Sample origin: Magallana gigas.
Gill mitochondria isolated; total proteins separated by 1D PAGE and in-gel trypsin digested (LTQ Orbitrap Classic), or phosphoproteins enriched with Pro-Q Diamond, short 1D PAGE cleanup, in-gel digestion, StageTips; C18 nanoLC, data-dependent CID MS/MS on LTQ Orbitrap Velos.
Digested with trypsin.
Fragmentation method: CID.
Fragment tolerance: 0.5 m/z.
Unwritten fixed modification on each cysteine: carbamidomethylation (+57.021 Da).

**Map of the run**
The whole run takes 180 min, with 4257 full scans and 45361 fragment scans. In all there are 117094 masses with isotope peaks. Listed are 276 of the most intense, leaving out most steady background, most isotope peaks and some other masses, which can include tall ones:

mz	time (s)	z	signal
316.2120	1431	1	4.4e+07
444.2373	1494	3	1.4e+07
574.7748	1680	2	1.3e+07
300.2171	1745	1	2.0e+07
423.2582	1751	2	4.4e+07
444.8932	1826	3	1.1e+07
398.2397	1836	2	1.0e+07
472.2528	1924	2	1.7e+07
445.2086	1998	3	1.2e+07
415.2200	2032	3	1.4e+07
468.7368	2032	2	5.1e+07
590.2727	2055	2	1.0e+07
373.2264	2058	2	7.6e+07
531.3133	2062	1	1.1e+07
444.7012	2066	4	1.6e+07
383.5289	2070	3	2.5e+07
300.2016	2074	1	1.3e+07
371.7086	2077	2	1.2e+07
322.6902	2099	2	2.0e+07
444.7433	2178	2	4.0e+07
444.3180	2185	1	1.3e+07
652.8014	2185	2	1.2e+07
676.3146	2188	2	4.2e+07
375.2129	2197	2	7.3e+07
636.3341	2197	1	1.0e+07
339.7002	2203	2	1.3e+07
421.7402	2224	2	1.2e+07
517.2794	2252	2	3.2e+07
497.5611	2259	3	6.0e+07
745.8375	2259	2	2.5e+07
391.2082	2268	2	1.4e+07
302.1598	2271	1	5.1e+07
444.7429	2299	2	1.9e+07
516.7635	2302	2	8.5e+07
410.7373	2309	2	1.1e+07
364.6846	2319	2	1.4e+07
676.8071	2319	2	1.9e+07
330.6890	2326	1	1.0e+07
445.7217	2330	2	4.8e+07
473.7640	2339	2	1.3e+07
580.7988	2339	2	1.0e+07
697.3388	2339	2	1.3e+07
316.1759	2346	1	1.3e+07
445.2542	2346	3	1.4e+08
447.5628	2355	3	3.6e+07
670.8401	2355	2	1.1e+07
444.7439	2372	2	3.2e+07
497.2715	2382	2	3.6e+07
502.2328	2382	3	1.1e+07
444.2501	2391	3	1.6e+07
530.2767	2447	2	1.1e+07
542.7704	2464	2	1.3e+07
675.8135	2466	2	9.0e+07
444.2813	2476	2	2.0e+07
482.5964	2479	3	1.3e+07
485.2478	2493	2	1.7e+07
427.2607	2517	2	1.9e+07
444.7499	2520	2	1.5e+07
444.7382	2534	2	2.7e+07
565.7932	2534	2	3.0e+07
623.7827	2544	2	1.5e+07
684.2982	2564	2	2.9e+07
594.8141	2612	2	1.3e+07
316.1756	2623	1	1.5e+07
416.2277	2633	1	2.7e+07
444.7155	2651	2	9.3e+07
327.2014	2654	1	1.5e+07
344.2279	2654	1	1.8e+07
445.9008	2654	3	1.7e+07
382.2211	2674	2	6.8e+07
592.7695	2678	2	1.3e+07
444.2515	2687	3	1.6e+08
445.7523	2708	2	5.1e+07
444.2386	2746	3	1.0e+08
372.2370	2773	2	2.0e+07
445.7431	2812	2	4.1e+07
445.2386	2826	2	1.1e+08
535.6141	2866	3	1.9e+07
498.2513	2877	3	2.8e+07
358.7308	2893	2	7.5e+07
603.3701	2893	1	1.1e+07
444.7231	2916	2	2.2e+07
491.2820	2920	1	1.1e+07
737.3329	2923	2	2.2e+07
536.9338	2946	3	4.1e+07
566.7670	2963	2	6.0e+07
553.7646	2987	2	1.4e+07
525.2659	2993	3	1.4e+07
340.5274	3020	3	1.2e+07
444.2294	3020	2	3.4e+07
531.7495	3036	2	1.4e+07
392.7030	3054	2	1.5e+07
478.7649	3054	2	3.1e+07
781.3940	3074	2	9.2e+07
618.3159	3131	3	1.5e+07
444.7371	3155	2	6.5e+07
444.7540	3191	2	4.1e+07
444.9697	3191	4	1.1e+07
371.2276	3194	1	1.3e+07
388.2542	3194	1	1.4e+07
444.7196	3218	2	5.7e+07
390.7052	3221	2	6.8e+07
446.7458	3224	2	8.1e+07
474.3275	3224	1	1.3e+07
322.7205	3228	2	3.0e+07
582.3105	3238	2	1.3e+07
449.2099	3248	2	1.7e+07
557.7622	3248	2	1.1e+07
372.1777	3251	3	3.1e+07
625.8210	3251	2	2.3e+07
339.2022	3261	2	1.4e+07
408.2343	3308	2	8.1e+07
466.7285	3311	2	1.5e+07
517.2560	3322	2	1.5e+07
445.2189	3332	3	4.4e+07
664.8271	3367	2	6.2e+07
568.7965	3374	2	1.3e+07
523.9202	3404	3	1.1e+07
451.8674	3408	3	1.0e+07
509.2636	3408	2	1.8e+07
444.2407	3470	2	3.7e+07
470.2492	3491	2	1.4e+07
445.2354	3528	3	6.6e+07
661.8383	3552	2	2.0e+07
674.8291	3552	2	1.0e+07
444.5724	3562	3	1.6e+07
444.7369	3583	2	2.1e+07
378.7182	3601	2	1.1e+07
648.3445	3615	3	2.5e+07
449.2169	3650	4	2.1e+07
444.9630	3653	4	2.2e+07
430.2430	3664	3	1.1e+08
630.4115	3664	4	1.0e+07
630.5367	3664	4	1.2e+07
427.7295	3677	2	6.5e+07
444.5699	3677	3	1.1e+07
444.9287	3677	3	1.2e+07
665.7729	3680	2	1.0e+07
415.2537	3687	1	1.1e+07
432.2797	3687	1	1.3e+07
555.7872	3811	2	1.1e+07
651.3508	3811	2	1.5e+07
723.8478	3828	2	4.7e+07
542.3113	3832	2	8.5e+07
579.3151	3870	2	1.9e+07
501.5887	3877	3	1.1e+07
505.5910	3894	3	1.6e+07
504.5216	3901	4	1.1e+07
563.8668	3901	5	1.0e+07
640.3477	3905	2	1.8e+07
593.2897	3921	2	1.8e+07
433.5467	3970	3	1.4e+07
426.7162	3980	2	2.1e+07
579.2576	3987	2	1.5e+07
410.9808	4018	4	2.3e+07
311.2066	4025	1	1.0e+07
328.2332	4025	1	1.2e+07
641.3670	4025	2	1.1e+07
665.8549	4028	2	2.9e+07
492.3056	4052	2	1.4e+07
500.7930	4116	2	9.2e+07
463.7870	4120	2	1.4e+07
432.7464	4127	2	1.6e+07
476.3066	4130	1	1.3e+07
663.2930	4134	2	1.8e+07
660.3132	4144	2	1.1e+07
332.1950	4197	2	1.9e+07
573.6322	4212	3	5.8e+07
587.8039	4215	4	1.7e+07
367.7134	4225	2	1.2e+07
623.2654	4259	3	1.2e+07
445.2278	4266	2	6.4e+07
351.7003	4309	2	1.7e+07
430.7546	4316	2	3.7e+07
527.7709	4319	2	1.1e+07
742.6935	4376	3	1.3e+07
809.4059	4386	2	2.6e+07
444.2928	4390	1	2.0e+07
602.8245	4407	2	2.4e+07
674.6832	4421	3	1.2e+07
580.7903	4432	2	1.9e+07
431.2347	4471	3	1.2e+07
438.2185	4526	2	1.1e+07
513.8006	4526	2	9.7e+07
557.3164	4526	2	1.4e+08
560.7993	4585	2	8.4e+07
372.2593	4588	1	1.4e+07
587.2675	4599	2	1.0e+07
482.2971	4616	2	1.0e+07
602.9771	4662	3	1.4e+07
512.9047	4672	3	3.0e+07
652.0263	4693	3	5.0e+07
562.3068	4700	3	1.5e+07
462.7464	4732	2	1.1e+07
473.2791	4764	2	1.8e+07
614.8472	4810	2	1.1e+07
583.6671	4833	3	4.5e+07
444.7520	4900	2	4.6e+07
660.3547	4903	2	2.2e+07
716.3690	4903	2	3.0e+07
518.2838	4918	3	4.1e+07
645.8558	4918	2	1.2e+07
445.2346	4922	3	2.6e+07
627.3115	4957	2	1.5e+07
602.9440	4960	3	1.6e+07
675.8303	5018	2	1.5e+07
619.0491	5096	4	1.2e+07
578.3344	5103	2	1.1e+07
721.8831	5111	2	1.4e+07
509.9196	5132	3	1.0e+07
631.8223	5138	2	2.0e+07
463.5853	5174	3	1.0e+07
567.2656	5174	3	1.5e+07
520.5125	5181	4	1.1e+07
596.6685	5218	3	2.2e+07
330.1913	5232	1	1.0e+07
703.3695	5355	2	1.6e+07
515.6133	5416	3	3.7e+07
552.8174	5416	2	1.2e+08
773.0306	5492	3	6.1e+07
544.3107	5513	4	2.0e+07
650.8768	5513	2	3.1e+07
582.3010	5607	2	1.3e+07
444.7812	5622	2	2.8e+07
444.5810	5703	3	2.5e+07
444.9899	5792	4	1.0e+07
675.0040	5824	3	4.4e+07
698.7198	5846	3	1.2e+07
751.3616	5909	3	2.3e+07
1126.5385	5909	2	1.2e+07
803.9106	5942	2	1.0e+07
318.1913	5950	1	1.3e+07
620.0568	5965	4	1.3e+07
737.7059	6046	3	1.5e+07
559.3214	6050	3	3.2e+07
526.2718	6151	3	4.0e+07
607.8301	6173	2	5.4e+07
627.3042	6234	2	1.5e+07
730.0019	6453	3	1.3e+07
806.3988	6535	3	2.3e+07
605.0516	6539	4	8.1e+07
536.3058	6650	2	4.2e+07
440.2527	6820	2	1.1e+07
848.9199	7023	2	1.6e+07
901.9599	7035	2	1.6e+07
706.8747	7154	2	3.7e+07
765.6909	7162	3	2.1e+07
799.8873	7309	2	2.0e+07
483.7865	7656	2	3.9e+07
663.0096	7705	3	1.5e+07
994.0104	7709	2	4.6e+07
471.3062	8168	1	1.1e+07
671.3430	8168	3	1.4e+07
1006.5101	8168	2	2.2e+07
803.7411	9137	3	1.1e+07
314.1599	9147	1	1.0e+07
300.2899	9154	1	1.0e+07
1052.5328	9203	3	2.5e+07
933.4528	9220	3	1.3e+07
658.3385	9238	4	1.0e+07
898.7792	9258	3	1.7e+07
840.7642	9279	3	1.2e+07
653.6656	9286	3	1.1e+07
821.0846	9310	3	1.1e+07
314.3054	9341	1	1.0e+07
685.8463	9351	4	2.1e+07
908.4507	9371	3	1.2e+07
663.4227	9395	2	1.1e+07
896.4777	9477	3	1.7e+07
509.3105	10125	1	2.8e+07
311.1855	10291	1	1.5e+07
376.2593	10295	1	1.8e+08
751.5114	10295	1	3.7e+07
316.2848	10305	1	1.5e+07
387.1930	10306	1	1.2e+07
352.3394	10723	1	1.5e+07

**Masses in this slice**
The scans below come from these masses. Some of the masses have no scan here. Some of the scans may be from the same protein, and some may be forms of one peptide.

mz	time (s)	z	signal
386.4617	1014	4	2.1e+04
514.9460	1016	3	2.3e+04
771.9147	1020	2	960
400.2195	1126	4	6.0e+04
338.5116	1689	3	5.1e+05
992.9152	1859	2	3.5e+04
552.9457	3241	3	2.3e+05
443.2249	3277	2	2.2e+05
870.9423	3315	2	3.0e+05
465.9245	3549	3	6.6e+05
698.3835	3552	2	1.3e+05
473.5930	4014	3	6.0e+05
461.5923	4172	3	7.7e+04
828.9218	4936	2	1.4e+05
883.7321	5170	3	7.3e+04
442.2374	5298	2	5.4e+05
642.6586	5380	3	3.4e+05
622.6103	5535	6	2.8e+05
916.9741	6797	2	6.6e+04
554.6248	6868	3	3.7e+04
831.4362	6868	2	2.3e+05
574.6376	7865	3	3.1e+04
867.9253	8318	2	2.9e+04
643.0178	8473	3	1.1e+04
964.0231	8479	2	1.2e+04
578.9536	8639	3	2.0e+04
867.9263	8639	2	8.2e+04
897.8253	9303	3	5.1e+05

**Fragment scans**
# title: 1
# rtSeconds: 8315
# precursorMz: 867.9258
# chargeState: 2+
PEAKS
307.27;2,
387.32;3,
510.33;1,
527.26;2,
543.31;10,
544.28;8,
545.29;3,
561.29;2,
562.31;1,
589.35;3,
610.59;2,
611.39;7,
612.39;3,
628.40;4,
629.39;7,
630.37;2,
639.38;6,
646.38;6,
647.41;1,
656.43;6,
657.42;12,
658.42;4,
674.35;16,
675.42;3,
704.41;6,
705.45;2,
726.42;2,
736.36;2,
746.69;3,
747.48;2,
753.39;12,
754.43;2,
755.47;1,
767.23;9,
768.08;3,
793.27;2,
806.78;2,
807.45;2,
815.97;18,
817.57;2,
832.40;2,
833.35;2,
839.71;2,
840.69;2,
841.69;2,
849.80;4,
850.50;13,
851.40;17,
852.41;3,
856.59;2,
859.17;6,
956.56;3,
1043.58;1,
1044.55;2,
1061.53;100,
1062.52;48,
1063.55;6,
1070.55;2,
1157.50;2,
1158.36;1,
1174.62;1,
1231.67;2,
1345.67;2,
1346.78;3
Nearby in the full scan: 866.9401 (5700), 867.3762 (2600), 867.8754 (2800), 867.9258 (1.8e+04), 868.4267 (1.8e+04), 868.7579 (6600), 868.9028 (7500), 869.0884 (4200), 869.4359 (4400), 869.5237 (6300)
Ranking:
  ELFNGIPIFDQN[+0.9840]GNR [0.75]
  ELFNGIPIFDQNGN[+0.9840]R [0.15]
  ELFNGIPIFDQ[+0.9840]NGNR [0.05]
Protein: Sidoreflexin (A0A8W8IXI8, Magallana gigas)
Explained peaks under the best match: 543.31 is b5-H2O; 589.35 is y5; 646.38 is a6; 656.43 is b6-H2O; 657.42 is b6-NH3; 658.42 is b6-NH3 13C; 674.35 is b6; 675.42 is b6 13C; 704.41 is y6; 705.45 is y6 13C; 753.39 is b7-H2O; 833.35 is y7-H2O; 851.40 is y7; 852.41 is y7 13C; 859.17 is parent-H2O(2+); 1044.55 is y9-NH3; 1061.53 is y9; 1062.52 is y9 13C; 1231.67 is y11

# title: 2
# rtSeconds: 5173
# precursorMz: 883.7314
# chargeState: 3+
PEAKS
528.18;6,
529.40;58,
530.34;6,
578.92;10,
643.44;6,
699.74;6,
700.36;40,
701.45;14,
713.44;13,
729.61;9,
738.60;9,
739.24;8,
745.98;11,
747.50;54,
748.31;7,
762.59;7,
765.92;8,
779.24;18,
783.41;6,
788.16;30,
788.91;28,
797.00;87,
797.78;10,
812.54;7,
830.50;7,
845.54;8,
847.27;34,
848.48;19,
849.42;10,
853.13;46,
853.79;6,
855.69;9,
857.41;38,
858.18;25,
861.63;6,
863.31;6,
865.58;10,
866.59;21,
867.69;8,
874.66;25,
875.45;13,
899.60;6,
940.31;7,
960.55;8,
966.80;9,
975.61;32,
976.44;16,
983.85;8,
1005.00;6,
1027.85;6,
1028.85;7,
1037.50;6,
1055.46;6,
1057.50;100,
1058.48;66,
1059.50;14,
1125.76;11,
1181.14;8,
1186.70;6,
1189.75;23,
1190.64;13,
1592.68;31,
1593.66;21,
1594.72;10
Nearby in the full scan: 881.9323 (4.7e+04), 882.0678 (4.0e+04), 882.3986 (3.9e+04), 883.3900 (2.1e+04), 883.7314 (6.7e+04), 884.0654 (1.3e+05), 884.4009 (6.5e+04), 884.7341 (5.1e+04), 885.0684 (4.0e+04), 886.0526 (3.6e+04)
Ranking:
  NYNSTDTSHTDAADVPLFGDQQPR [0.90]
Protein: Transmembrane protein 243 (A0A8W8LV86, Magallana gigas)
Explained peaks: 528.18 is y4; 529.40 is y9(2+); 578.92 is y10(2+); 643.44 is y5; 700.36 is y6; 701.45 is y6 13C; 747.50 is b14(2+); 779.24 is b7-NH3; 797.00 is b15(2+); 830.50 is y7-NH3; 845.54 is b16(2+); 847.27 is y7; 960.55 is y8; 966.80 is b18-H2O(2+) or b18-NH3(2+); 975.61 is b18(2+); 1057.50 is y9; 1058.48 is y9 13C; 1125.76 is b21(2+); 1186.70 is y22(2+); 1189.75 is b22(2+); 1592.68 is b15; 1593.66 is b15 13C

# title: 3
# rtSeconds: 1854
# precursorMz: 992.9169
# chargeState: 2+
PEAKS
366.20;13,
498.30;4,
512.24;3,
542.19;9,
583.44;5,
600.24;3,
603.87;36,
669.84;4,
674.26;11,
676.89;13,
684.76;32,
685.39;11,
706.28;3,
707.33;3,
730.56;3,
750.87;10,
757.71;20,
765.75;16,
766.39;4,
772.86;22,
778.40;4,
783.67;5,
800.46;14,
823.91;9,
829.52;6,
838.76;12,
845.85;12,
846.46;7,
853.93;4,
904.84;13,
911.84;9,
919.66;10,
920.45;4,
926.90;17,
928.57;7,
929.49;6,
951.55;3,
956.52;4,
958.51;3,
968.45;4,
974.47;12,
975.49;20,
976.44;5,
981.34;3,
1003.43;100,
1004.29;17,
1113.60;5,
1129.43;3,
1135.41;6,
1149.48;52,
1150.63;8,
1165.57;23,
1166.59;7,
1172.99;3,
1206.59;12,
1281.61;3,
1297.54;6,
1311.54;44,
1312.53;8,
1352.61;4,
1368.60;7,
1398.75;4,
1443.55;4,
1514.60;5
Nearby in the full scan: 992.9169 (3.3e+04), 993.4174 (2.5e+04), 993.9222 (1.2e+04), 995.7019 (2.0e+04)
Ranking: not identified

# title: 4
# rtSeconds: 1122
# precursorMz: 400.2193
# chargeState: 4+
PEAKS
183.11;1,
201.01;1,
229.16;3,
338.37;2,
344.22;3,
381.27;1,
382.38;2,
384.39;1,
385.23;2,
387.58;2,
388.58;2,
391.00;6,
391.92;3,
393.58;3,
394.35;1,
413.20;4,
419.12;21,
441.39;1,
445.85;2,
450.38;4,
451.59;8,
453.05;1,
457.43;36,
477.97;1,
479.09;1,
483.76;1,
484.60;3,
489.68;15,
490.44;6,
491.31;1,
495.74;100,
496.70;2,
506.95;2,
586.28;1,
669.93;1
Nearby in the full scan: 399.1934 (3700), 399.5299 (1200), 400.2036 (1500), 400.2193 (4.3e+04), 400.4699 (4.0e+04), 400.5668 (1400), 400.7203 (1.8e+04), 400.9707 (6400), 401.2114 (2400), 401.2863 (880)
Ranking: none found

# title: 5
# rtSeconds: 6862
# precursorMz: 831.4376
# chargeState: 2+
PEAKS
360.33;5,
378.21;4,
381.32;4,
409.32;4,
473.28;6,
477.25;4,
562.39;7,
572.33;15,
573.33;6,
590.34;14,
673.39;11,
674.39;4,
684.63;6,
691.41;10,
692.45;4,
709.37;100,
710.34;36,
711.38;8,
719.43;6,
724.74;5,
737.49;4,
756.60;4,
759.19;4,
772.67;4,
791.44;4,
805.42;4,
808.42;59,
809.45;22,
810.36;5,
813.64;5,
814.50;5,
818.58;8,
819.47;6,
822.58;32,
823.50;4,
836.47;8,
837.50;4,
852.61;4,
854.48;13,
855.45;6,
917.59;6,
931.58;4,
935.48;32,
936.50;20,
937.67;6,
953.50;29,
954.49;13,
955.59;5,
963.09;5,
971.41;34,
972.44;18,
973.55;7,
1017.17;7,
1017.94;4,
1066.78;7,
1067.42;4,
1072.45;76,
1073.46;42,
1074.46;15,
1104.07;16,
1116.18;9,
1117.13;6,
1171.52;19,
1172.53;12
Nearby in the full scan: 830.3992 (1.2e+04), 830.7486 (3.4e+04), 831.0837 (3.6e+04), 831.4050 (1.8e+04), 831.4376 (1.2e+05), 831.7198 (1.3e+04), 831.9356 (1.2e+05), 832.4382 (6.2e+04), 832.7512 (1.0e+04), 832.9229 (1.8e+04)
Ranking:
  LYTLVTYVPCASFK [0.99]
Protein: Large ribosomal subunit protein eL31 (A0A8W8L8K5, Magallana gigas)
Explained peaks: 378.21 is b3; 381.32 is y3; 473.28 is b4-H2O; 562.39 is a5; 572.33 is b5-H2O; 590.34 is b5; 673.39 is b6-H2O; 691.41 is b6; 692.45 is b6 13C; 709.37 is y6; 710.34 is y6 13C; 791.44 is y7-NH3; 808.42 is y7; 809.45 is y7 13C; 822.58 is parent-H2O(2+); 836.47 is b7-H2O; 837.50 is b7-H2O 13C; 854.48 is b7; 855.45 is b7 13C; 935.48 is b8-H2O; 936.50 is b8-H2O 13C; 953.50 is b8; 954.49 is b8 13C; 971.41 is y8; 972.44 is y8 13C; 1072.45 is y9; 1073.46 is y9 13C; 1171.52 is y10; 1172.53 is y10 13C

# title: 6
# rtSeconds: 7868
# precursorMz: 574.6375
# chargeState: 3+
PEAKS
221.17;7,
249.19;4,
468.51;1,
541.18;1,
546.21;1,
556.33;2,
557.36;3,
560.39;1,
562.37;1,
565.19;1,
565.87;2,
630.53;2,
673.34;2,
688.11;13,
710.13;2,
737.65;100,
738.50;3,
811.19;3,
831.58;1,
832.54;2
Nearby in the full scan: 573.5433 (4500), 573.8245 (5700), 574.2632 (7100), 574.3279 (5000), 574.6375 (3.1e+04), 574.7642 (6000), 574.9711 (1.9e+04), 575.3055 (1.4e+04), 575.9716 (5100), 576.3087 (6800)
Ranking:
  TFVDDVVSGEIDKLGK [0.90]
Protein: Tripartite motif-containing protein 2 (CGI_10028886, K1S669, Magallana gigas)
Explained peaks: 221.17 is a2; 249.19 is b2; 673.34 is y6; 688.11 is y13(2+); 737.65 is y14(2+); 811.19 is y15(2+)

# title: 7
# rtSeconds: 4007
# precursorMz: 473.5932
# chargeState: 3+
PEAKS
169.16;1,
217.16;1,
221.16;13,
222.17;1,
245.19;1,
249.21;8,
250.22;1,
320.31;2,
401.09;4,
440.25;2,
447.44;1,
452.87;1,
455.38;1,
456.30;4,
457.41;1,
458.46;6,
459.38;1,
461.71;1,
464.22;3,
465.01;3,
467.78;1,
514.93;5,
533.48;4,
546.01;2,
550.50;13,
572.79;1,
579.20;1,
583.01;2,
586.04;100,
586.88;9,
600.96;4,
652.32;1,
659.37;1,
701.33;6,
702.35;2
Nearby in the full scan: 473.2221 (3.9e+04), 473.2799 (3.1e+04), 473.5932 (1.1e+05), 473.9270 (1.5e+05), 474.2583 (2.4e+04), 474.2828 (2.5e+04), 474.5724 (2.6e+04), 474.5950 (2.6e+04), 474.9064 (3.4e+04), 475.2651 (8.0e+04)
Ranking:
  TFAALPSEELGKR [0.99]
Protein: CAF17 C-terminal domain-containing protein (A0A8W8ILY7, Magallana gigas)
Explained peaks: 221.16 is a2; 249.21 is b2; 456.30 is y4-NH3; 457.41 is y4-NH3 13C; 458.46 is y8(2+); 514.93 is y9(2+); 550.50 is y10(2+); 586.04 is y11(2+)

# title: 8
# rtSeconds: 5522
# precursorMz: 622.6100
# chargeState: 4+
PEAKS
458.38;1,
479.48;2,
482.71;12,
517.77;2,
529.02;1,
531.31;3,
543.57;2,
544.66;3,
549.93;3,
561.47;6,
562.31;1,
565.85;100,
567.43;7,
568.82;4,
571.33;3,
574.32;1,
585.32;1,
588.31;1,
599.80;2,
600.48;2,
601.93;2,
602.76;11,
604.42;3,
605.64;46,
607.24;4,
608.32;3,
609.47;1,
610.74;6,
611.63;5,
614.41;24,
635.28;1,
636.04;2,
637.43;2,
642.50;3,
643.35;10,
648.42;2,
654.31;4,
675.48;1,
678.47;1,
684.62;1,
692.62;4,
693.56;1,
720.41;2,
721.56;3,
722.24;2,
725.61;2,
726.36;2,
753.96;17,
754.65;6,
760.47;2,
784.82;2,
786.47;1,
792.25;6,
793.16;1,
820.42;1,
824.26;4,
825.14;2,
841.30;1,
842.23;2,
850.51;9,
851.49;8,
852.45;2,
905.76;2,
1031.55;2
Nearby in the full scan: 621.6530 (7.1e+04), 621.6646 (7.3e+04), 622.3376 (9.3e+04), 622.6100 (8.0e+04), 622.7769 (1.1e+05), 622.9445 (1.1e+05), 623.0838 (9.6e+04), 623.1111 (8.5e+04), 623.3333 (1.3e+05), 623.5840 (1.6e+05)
Ranking: no reliable match

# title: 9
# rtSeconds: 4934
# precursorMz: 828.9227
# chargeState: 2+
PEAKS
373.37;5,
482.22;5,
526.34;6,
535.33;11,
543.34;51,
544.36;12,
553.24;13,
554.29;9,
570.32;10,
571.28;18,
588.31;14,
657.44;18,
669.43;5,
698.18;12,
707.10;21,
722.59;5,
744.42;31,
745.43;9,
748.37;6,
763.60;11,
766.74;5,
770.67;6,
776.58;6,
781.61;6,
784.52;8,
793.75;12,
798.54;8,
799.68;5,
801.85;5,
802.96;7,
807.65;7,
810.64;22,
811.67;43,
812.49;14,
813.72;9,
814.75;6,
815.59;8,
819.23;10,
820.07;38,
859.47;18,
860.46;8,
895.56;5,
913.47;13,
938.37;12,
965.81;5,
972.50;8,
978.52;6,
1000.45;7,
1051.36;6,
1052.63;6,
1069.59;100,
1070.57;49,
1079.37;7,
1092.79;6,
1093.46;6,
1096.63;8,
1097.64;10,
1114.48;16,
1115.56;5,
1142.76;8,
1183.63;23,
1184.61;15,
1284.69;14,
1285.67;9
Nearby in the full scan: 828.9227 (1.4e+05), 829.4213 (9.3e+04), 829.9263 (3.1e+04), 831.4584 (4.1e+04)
Ranking:
  MLGATNPLDSNPGTIR [0.99]
Protein: Nucleoside diphosphate kinase (CGI_10021159, K1RHA5, Magallana gigas)
Explained peaks: 535.33 is y10(2+); 543.34 is y5; 544.36 is y5 13C; 570.32 is b6-H2O; 571.28 is b6-NH3; 588.31 is b6; 657.44 is y6; 707.10 is y14(2+); 744.42 is y7; 745.43 is y7 13C; 763.60 is y15(2+); 798.54 is b8; 799.68 is b8 13C; 820.07 is parent-H2O(2+); 859.47 is y8; 860.46 is y8 13C; 895.56 is b9-H2O; 913.47 is b9; 1000.45 is b10; 1052.63 is y10-NH3; 1069.59 is y10; 1070.57 is y10 13C; 1096.63 is b11-H2O; 1114.48 is b11; 1115.56 is b11 13C; 1183.63 is y11; 1184.61 is y11 13C; 1284.69 is y12; 1285.67 is y12 13C

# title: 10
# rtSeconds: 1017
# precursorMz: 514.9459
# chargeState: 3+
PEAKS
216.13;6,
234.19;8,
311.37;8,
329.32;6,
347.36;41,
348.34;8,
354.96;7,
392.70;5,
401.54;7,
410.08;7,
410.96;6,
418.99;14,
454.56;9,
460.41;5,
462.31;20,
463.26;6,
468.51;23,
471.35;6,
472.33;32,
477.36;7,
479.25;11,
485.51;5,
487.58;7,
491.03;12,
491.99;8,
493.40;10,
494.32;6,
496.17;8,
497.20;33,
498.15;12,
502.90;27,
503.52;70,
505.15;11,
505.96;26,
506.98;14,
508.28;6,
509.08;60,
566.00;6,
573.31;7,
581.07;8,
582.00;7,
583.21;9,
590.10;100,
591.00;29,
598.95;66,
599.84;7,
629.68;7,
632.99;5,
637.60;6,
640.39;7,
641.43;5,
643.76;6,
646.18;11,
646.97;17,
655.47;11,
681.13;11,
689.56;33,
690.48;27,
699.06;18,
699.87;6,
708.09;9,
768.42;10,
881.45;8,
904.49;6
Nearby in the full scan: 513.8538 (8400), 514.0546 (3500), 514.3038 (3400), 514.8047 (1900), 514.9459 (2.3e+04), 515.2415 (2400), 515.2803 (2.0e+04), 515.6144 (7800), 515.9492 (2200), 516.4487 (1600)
Ranking:
  QRKPESQVQDLSK [0.99]
Protein: Tumor necrosis factor ligand superfamily member (F1BX62, Magallana gigas)
Explained peaks: 216.13 is y2-H2O; 234.19 is y2; 329.32 is y3-H2O; 347.36 is y3; 418.99 is b7-H2O(2+); 462.31 is y4; 463.26 is y4 13C; 468.51 is b8-H2O(2+); 472.33 is y12(3+); 477.36 is b8(2+); 493.40 is b4-NH3; 509.08 is parent-H2O(3+); 566.00 is y10(2+); 590.10 is y5 or b10-H2O(2+); 598.95 is b10(2+); 655.47 is b11(2+); 689.56 is y6; 699.06 is b12(2+) or y12-H2O(2+); 708.09 is y12(2+); 904.49 is y8

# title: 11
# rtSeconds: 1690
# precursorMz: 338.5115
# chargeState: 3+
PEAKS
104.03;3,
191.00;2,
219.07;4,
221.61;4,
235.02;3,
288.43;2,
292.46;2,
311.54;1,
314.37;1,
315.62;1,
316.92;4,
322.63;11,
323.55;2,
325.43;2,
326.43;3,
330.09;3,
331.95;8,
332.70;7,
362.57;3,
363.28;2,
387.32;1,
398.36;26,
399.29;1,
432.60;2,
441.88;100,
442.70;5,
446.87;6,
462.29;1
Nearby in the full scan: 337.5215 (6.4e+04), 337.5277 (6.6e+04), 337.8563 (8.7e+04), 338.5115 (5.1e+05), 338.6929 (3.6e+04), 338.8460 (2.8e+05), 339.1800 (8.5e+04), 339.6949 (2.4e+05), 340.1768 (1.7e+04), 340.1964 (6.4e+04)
Ranking:
  MSAAEHVLR [0.99]
Protein: Gamma-glutamyltranspeptidase 1 (A0A8W8LAC5, Magallana gigas)
Explained peaks: 191.00 is a2; 219.07 is b2; 398.36 is y7(2+); 441.88 is y8(2+)

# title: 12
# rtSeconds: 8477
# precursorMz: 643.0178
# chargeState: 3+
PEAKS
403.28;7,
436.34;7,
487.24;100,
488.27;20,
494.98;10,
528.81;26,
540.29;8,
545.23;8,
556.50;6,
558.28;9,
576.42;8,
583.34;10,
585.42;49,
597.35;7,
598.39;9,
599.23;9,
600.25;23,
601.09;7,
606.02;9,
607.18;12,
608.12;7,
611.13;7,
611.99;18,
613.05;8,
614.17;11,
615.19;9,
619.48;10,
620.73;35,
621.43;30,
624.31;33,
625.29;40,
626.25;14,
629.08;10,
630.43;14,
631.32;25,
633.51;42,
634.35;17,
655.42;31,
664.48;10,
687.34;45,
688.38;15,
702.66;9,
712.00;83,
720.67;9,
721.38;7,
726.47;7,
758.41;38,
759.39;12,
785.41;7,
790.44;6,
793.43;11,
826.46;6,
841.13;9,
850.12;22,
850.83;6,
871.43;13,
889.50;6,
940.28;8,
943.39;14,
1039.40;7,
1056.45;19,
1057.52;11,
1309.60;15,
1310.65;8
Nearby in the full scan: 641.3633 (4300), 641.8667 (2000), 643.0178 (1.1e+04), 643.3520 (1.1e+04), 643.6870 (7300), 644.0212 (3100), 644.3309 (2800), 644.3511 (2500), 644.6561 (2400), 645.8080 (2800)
Ranking:
  IDIDTGSLQILASIPENK [0.99]
Protein: Uncharacterized protein (A0A8W8I9H5, Magallana gigas)
Explained peaks: 436.34 is y8(2+); 487.24 is y4; 488.27 is y4 13C; 528.81 is b10(2+); 540.29 is b5-H2O; 558.28 is b5; 576.42 is b11-H2O(2+); 583.34 is y5-NH3; 585.42 is b11(2+); 597.35 is b6-H2O; 600.25 is y5; 601.09 is y5 13C; 611.99 is b12-H2O(2+); 620.73 is b12(2+); 655.42 is b13-H2O(2+); 664.48 is b13(2+); 687.34 is y6; 688.38 is y6 13C; 712.00 is b14-H2O(2+); 721.38 is b14(2+); 758.41 is y7; 759.39 is y7 13C; 793.43 is y15(2+); 850.12 is y16(2+); 871.43 is y8; 943.39 is b9; 1039.40 is b10-NH3; 1056.45 is b10; 1057.52 is b10 13C

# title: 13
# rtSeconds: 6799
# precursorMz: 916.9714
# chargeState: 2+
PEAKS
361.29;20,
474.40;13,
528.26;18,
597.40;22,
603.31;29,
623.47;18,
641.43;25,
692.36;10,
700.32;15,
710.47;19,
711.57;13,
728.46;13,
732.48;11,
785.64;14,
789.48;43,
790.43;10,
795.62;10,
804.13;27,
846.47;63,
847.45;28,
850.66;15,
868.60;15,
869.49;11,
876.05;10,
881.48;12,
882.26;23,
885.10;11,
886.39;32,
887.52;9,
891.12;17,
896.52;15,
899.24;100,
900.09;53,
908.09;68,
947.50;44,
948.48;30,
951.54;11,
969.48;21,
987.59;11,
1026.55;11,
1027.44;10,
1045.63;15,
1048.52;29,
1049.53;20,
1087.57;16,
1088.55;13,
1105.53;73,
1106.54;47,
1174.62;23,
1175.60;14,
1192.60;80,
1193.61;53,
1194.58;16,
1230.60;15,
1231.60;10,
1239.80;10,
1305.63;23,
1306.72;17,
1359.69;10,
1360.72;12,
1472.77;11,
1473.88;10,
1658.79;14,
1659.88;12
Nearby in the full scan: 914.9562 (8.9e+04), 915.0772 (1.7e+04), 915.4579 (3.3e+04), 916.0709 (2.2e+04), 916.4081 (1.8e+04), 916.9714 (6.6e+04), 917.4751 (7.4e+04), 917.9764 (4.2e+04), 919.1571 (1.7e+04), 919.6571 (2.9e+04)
Ranking:
  ILTEALSGTTGGEELWR [0.99]
Protein: Endothelin-converting enzyme 1 (A0A8W8MSH3, Magallana gigas)
Explained peaks: 361.29 is y2; 474.40 is y3 or y8(2+); 528.26 is b5; 603.31 is y4; 623.47 is b6-H2O; 641.43 is b6; 710.47 is b7-H2O; 728.46 is b7; 732.48 is y5; 789.48 is y6; 790.43 is y6 13C; 804.13 is y15(2+); 846.47 is y7; 847.45 is y7 13C; 868.60 is b9-H2O; 886.39 is b9; 887.52 is b9 13C; 908.09 is parent-H2O(2+); 947.50 is y8; 948.48 is y8 13C; 969.48 is b10-H2O; 987.59 is b10; 1026.55 is b11-H2O; 1048.52 is y9; 1049.53 is y9 13C; 1087.57 is y10-H2O; 1105.53 is y10; 1106.54 is y10 13C; 1174.62 is y11-H2O; 1192.60 is y11; 1193.61 is y11 13C; 1230.60 is b13; 1231.60 is b13 13C; 1305.63 is y12; 1306.72 is y12 13C; 1359.69 is b14; 1472.77 is b15; 1473.88 is b15 13C; 1658.79 is b16; 1659.88 is b16 13C

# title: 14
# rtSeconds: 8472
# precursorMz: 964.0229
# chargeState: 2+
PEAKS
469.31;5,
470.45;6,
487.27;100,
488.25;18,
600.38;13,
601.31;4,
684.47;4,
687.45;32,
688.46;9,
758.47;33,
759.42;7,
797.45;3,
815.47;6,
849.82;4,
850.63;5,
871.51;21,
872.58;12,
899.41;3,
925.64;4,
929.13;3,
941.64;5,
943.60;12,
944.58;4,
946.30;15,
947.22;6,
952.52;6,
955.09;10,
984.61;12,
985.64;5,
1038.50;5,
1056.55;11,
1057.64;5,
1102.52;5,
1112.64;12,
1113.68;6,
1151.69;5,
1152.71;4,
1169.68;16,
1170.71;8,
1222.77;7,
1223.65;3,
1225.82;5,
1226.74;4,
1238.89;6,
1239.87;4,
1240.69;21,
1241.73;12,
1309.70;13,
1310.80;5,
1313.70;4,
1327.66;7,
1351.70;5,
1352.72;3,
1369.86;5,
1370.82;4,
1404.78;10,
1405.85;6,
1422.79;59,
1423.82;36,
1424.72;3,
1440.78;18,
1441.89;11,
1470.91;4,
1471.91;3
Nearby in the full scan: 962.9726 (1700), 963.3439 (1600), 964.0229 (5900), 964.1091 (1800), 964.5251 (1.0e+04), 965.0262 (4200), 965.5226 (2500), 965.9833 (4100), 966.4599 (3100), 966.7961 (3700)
The same neutral mass as scan 12, in a different charge state and at about the same time. Shared peaks include that scan's b9, b10, y4, y5, y6, y7 and y8.
Ranking:
  IDIDTGSLQILASIPENK [0.99]
Protein: Uncharacterized protein (A0A8W8I9H5, Magallana gigas)
Explained peaks: 469.31 is y4-H2O; 487.27 is y4; 488.25 is y4 13C; 600.38 is y5; 601.31 is y5 13C; 684.47 is b7-H2O; 687.45 is y6; 688.46 is y6 13C; 758.47 is y7; 759.42 is y7 13C; 797.45 is b8-H2O; 815.47 is b8; 871.51 is y8; 872.58 is y8 13C; 943.60 is b9; 944.58 is b9 13C; 955.09 is parent-H2O(2+); 984.61 is y9; 985.64 is y9 13C; 1038.50 is b10-H2O; 1056.55 is b10; 1057.64 is b10 13C; 1112.64 is y10; 1113.68 is y10 13C; 1151.69 is b11-H2O; 1169.68 is b11; 1170.71 is b11 13C; 1222.77 is b12-H2O; 1225.82 is y11; 1226.74 is y11 13C; 1240.69 is b12; 1241.73 is b12 13C; 1309.70 is b13-H2O; 1327.66 is b13; 1351.70 is y13-H2O; 1369.86 is y13; 1370.82 is y13 13C; 1422.79 is b14-H2O; 1423.82 is b14-H2O 13C; 1440.78 is b14; 1441.89 is b14 13C; 1470.91 is y14; 1471.91 is y14 13C

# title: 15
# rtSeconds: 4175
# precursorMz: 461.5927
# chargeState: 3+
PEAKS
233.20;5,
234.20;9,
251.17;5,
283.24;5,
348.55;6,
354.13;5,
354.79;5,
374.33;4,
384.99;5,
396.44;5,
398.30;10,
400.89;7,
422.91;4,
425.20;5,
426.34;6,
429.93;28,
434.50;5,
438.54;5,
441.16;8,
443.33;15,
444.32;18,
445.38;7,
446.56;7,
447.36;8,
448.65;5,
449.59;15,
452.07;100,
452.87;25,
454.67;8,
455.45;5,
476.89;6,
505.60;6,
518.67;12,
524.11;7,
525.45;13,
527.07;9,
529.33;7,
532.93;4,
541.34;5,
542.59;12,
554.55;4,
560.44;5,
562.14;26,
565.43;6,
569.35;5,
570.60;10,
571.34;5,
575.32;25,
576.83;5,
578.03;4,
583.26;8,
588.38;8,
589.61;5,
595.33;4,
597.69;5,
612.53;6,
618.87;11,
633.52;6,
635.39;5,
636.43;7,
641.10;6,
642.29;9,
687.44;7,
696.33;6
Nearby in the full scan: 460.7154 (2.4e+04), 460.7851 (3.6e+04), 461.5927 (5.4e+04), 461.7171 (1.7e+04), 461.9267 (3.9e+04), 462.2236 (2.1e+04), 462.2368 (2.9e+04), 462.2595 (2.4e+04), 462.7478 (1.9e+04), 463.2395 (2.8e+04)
Ranking:
  HSQTELVQILSK [0.99]
Protein: nicotinamidase (CGI_10014709, K1QBG5, Magallana gigas)
Explained peaks: 234.20 is y2; 398.30 is b7(2+); 443.33 is y4-NH3; 518.67 is b9(2+); 575.32 is b10(2+); 583.26 is b5; 588.38 is y5; 618.87 is b11(2+); 687.44 is y6; 696.33 is b6

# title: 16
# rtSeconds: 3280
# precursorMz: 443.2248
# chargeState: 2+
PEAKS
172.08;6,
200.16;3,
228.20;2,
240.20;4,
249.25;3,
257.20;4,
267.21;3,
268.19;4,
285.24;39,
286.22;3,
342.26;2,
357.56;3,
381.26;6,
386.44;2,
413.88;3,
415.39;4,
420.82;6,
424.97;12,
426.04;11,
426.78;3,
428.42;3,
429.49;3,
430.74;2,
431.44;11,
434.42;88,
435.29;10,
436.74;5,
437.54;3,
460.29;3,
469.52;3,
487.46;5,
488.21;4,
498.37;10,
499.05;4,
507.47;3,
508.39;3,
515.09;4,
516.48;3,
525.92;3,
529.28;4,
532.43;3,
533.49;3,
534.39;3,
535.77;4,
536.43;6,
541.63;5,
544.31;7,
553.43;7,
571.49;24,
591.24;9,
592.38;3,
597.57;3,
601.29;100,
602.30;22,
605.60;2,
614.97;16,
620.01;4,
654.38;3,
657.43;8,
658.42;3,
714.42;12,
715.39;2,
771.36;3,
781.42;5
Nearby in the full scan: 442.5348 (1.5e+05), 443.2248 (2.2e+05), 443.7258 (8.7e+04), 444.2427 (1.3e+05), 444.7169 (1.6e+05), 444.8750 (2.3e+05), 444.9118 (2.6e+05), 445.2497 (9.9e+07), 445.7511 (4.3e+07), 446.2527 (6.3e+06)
Ranking:
  NISAEHSK [0.40]
  anything else [0.60]
Protein: Ecdysone receptor (A0A8W8M987, Magallana gigas), if the peptide is right
Explained peaks: 200.16 is a2; 228.20 is b2; 434.42 is parent-H2O(2+); 498.37 is b5-NH3; 571.49 is y5; 771.36 is y7

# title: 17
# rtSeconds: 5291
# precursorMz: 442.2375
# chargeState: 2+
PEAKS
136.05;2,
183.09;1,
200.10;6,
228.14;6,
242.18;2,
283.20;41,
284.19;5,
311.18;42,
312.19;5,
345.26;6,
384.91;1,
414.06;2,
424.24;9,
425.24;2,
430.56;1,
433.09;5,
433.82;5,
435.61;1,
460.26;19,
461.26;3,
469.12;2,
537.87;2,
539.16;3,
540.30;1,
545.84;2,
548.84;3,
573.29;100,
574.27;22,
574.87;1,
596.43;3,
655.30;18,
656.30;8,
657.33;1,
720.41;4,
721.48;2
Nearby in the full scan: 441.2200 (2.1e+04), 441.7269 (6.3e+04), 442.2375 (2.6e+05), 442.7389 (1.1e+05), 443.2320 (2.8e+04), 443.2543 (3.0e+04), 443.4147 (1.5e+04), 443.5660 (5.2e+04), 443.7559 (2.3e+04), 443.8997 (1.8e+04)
Ranking:
  YFIDGLR [0.99]
Protein: Gamma-glutamyltranspeptidase 1 (A0A8W8LAC5, Magallana gigas)
Explained peaks: 283.20 is a2; 311.18 is b2; 345.26 is y3; 424.24 is b3; 425.24 is b3 13C; 460.26 is y4; 461.26 is y4 13C; 539.16 is b4; 540.30 is b4 13C; 573.29 is y5; 574.27 is y5 13C; 596.43 is b5; 720.41 is y6; 721.48 is y6 13C

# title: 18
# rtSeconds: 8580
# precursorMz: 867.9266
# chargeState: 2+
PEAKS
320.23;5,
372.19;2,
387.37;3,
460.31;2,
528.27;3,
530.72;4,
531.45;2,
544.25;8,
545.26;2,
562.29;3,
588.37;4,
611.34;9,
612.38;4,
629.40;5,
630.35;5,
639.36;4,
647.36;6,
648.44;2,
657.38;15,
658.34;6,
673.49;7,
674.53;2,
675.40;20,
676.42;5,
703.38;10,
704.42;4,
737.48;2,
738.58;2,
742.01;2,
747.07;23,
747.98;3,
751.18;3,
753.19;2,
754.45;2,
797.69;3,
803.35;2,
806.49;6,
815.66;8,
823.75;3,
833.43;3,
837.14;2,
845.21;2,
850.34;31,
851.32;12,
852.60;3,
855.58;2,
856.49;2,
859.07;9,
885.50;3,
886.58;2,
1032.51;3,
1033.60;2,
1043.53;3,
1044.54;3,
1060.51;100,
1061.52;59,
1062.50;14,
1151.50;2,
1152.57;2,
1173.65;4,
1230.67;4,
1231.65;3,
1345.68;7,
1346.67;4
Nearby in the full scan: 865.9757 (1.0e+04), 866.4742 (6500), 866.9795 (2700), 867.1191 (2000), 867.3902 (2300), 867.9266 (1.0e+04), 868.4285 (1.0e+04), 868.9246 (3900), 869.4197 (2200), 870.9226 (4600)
Ranking:
  ELFN[+0.9840]GIPIFDQNGNR [0.95]
Protein: Sidoreflexin (A0A8W8IXI8, Magallana gigas)
Explained peaks: 372.19 is b3-H2O; 460.31 is y4; 544.25 is b5-H2O; 562.29 is b5; 588.37 is y5; 647.36 is a6; 657.38 is b6-H2O; 673.49 is y12(2+); 675.40 is b6; 676.42 is b6 13C; 703.38 is y6; 704.42 is y6 13C; 747.07 is y13(2+); 754.45 is b7-H2O; 833.43 is y7-NH3; 850.34 is y7; 851.32 is y7 13C; 859.07 is parent-H2O(2+); 885.50 is b8; 1032.51 is b9; 1043.53 is y9-NH3; 1044.54 is y9-NH3 13C; 1060.51 is y9; 1061.52 is y9 13C; 1173.65 is y10; 1230.67 is y11; 1231.65 is y11 13C; 1345.68 is y12; 1346.67 is y12 13C

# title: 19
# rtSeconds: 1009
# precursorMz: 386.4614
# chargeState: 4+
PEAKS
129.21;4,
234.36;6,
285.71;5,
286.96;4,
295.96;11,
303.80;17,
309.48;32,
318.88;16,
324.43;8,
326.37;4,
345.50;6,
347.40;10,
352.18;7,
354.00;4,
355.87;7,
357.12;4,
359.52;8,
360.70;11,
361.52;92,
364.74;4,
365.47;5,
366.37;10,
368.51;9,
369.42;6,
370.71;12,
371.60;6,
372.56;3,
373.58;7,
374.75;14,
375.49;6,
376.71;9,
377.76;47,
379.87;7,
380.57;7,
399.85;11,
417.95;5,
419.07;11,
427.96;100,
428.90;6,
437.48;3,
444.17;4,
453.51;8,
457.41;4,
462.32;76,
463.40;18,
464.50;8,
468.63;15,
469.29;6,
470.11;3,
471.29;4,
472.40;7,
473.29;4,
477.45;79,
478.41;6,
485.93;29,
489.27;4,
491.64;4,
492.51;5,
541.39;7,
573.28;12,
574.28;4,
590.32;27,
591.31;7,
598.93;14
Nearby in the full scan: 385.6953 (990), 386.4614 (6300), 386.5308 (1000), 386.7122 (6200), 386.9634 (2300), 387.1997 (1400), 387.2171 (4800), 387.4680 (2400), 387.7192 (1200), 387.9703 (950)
Same neutral mass as scan 10, in a different charge state and at about the same time. Shared peaks include scan 10's b8(2+), b10(2+), y3 and y4.
Ranking:
  QRKPESQVQDLSK [0.95]
Protein: Tumor necrosis factor ligand superfamily member (F1BX62, Magallana gigas)
Explained peaks: 295.96 is y5(2+); 318.88 is b8(3+); 347.40 is y3; 361.52 is b9(3+); 399.85 is b10(3+); 427.96 is b7(2+); 462.32 is y4; 463.40 is y4 13C; 477.45 is b8(2+); 573.28 is y5-NH3; 574.28 is y5-NH3 13C; 590.32 is y5; 591.31 is y5 13C; 598.93 is b10(2+)

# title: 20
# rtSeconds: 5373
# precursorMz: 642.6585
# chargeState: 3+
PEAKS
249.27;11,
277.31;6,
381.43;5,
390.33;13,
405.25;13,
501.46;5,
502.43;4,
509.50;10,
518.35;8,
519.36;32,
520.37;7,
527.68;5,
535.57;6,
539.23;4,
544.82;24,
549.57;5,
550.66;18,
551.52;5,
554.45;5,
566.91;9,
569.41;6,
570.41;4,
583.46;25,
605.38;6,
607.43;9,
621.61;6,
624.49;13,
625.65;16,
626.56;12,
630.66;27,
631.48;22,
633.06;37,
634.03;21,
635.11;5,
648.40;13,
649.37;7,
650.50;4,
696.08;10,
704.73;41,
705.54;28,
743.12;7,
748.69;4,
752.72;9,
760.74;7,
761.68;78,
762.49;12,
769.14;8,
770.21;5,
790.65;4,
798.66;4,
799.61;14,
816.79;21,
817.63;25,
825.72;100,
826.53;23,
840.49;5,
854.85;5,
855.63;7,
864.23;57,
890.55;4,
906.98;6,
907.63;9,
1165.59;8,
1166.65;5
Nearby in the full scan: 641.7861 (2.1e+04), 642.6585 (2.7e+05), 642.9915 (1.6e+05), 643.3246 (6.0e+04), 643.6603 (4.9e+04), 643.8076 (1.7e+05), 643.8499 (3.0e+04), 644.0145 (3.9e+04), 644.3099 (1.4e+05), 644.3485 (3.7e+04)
Ranking:
  LYQIEFDKQLEESQR [0.99]
Protein: Prokaryotic-type class I peptide chain release factors domain-containing protein (A0A8W8NEK5, Magallana gigas)
Explained peaks: 249.27 is a2; 277.31 is b2; 381.43 is y6(2+); 390.33 is y3; 405.25 is b3; 509.50 is y8(2+); 518.35 is b4; 519.36 is y4; 520.37 is y4 13C; 550.66 is y13(3+); 566.91 is y9(2+); 583.46 is b9(2+); 648.40 is y5; 649.37 is y5 13C; 704.73 is b11(2+) or y11(2+); 752.72 is y12-H2O(2+); 761.68 is y12(2+); 769.14 is b12(2+); 825.72 is y13(2+); 906.98 is y14(2+); 1165.59 is b9; 1166.65 is b9 13C

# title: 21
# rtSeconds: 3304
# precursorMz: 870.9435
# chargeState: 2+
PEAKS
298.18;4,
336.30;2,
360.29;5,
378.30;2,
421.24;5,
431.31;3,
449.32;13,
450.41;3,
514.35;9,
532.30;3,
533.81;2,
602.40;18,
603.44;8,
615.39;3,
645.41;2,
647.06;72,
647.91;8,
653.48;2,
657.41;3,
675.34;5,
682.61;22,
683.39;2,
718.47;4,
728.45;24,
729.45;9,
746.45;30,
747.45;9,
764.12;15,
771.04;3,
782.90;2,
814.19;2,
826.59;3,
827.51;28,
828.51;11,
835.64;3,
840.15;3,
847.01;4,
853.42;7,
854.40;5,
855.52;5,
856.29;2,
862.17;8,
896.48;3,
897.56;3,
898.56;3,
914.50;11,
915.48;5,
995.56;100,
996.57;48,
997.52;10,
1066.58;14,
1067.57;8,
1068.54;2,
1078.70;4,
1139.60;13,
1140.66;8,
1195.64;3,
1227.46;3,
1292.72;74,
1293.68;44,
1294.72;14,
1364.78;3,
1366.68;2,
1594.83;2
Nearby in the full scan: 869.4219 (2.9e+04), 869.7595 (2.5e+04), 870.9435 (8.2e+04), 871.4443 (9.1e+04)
Ranking:
  LTYAPEAPAPQPSAEAK [0.99]
Protein: Beta-arrestin-1 (CGI_10017761, K1QR59, Magallana gigas)
Explained peaks: 360.29 is b3-H2O; 378.30 is b3; 421.24 is a4; 431.31 is b4-H2O; 449.32 is b4; 450.41 is b4 13C; 533.81 is y11(2+); 602.40 is y6; 603.44 is y6 13C; 647.06 is y13(2+); 657.41 is b6-H2O; 675.34 is b6; 682.61 is y14(2+); 718.47 is a7; 728.45 is b7-H2O; 729.45 is b7-H2O 13C; 746.45 is b7; 747.45 is b7 13C; 764.12 is y15(2+); 827.51 is y8; 828.51 is y8 13C; 862.17 is parent-H2O(2+); 896.48 is b9-H2O; 914.50 is b9; 915.48 is b9 13C; 995.56 is y10; 996.57 is y10 13C; 1066.58 is y11; 1067.57 is y11 13C; 1139.60 is b11; 1140.66 is b11 13C; 1195.64 is y12; 1292.72 is y13; 1293.68 is y13 13C; 1594.83 is b16

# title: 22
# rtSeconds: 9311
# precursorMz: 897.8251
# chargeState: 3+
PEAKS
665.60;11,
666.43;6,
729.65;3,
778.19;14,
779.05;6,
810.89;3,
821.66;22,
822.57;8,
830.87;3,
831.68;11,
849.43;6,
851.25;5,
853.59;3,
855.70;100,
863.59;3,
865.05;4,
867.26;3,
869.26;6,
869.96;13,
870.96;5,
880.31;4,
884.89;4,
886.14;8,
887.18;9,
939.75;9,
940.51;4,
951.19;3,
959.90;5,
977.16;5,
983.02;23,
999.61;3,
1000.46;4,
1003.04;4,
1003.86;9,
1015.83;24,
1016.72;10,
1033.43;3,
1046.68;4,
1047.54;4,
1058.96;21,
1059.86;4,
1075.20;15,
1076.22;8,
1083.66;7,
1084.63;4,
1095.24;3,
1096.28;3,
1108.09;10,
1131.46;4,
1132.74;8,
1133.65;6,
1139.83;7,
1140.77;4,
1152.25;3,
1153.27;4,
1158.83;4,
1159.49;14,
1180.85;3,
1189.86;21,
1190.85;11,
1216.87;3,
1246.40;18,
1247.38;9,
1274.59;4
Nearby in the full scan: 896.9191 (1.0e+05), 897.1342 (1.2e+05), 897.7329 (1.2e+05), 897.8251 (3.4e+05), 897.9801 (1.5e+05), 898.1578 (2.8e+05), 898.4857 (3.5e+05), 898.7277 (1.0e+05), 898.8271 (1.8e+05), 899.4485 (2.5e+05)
Ranking:
  VTLNDGSSLYSPKPPSSGAILSFILK [0.99]
Protein: Gamma-glutamyltranspeptidase 1 (A0A8W8LAC5, Magallana gigas)
Explained peaks: 665.60 is y13(2+); 778.19 is y15(2+); 821.66 is y16(2+); 1046.68 is y20(2+); 1075.20 is y21(2+); 1132.74 is y22(2+); 1189.86 is y23(2+); 1246.40 is y24(2+)

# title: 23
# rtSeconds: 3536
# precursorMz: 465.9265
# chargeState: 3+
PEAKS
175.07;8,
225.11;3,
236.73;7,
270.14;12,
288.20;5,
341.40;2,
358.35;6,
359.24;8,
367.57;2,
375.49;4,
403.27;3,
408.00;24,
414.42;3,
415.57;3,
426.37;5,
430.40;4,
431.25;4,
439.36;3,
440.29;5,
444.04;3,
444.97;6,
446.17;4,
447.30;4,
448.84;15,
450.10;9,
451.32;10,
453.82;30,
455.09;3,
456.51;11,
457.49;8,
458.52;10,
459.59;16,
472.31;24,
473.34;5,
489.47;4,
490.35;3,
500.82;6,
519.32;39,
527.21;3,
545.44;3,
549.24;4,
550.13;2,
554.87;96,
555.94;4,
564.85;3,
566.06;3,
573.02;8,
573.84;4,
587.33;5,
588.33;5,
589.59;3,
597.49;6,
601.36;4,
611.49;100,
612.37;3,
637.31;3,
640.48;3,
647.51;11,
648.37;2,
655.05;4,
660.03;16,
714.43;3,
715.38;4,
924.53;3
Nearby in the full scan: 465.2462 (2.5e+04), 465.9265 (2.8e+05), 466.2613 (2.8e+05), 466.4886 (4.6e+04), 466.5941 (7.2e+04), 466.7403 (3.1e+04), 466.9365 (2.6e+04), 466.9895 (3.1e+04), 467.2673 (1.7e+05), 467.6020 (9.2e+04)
Ranking:
  SSLAVSHLEPSIR [0.99]
Protein: Sidoreflexin (A0A8W8IXI8, Magallana gigas)
Explained peaks: 175.07 is b2 or y1; 270.14 is b3-H2O or y2-H2O; 359.24 is b4; 408.00 is y11(3+); 426.37 is y7(2+); 440.29 is b5-H2O; 453.82 is b9-H2O(2+); 472.31 is y4; 473.34 is y4 13C; 519.32 is y9(2+); 545.44 is b6; 554.87 is y10(2+) or b11(2+); 601.36 is y5; 611.49 is y11(2+) or b12(2+); 655.05 is y12(2+); 714.43 is y6; 924.53 is b9

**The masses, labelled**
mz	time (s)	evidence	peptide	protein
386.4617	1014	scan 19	QRKPESQVQDLSK	Tumor necrosis factor ligand superfamily member (F1BX62)
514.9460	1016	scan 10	QRKPESQVQDLSK	Tumor necrosis factor ligand superfamily member (F1BX62)
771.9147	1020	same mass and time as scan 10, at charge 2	QRKPESQVQDLSK	Tumor necrosis factor ligand superfamily member (F1BX62)
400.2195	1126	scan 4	no label	-
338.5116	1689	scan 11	MSAAEHVLR	Gamma-glutamyltranspeptidase 1 (A0A8W8LAC5)
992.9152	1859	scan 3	no label	-
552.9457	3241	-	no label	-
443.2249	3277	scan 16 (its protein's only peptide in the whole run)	NISAEHSK (only a guess)	Ecdysone receptor (A0A8W8M987), if the peptide is right (rests on one peptide)
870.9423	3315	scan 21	LTYAPEAPAPQPSAEAK	Beta-arrestin-1 (K1QR59)
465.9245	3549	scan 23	SSLAVSHLEPSIR	Sidoreflexin (A0A8W8IXI8)
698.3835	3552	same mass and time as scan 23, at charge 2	SSLAVSHLEPSIR	Sidoreflexin (A0A8W8IXI8)
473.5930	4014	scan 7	TFAALPSEELGKR	CAF17 C-terminal domain-containing protein (A0A8W8ILY7)
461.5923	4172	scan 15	HSQTELVQILSK	nicotinamidase (K1QBG5)
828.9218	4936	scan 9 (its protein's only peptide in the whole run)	MLGATNPLDSNPGTIR	Nucleoside diphosphate kinase (K1RHA5) (rests on one peptide)
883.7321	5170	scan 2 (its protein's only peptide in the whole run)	NYNSTDTSHTDAADVPLFGDQQPR	Transmembrane protein 243 (A0A8W8LV86) (rests on one peptide)
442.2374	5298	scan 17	YFIDGLR	Gamma-glutamyltranspeptidase 1 (A0A8W8LAC5)
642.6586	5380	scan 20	LYQIEFDKQLEESQR	Prokaryotic-type class I peptide chain release factors domain-containing protein (A0A8W8NEK5)
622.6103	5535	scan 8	no label	-
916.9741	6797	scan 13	ILTEALSGTTGGEELWR	Endothelin-converting enzyme 1 (A0A8W8MSH3)
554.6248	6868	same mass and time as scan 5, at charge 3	LYTLVTYVPCASFK	Large ribosomal subunit protein eL31 (A0A8W8L8K5)
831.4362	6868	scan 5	LYTLVTYVPCASFK	Large ribosomal subunit protein eL31 (A0A8W8L8K5)
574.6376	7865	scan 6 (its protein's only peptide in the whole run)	TFVDDVVSGEIDKLGK	Tripartite motif-containing protein 2 (K1S669) (rests on one peptide)
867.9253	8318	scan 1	ELFNGIPIFDQN[+0.9840]GNR (site uncertain)	Sidoreflexin (A0A8W8IXI8)
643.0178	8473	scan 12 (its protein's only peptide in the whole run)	IDIDTGSLQILASIPENK	Uncharacterized protein (A0A8W8I9H5) (rests on one peptide)
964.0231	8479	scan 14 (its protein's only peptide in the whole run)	IDIDTGSLQILASIPENK	Uncharacterized protein (A0A8W8I9H5) (rests on one peptide)
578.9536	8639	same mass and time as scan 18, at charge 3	ELFN[+0.9840]GIPIFDQNGNR	Sidoreflexin (A0A8W8IXI8)
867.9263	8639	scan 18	ELFN[+0.9840]GIPIFDQNGNR	Sidoreflexin (A0A8W8IXI8)
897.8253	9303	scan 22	VTLNDGSSLYSPKPPSSGAILSFILK	Gamma-glutamyltranspeptidase 1 (A0A8W8LAC5)

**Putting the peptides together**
- Scans 1, 18 and 23: 2 peptides of Sidoreflexin (A0A8W8IXI8, Magallana gigas). These scans cover residues 221-235 and 312-324 of its 343 residues.
- Scans 11, 17 and 22: 3 peptides of Gamma-glutamyltranspeptidase 1 (A0A8W8LAC5, Magallana gigas). These scans cover residues 218-226, 311-336 and 568-574 of its 616 residues.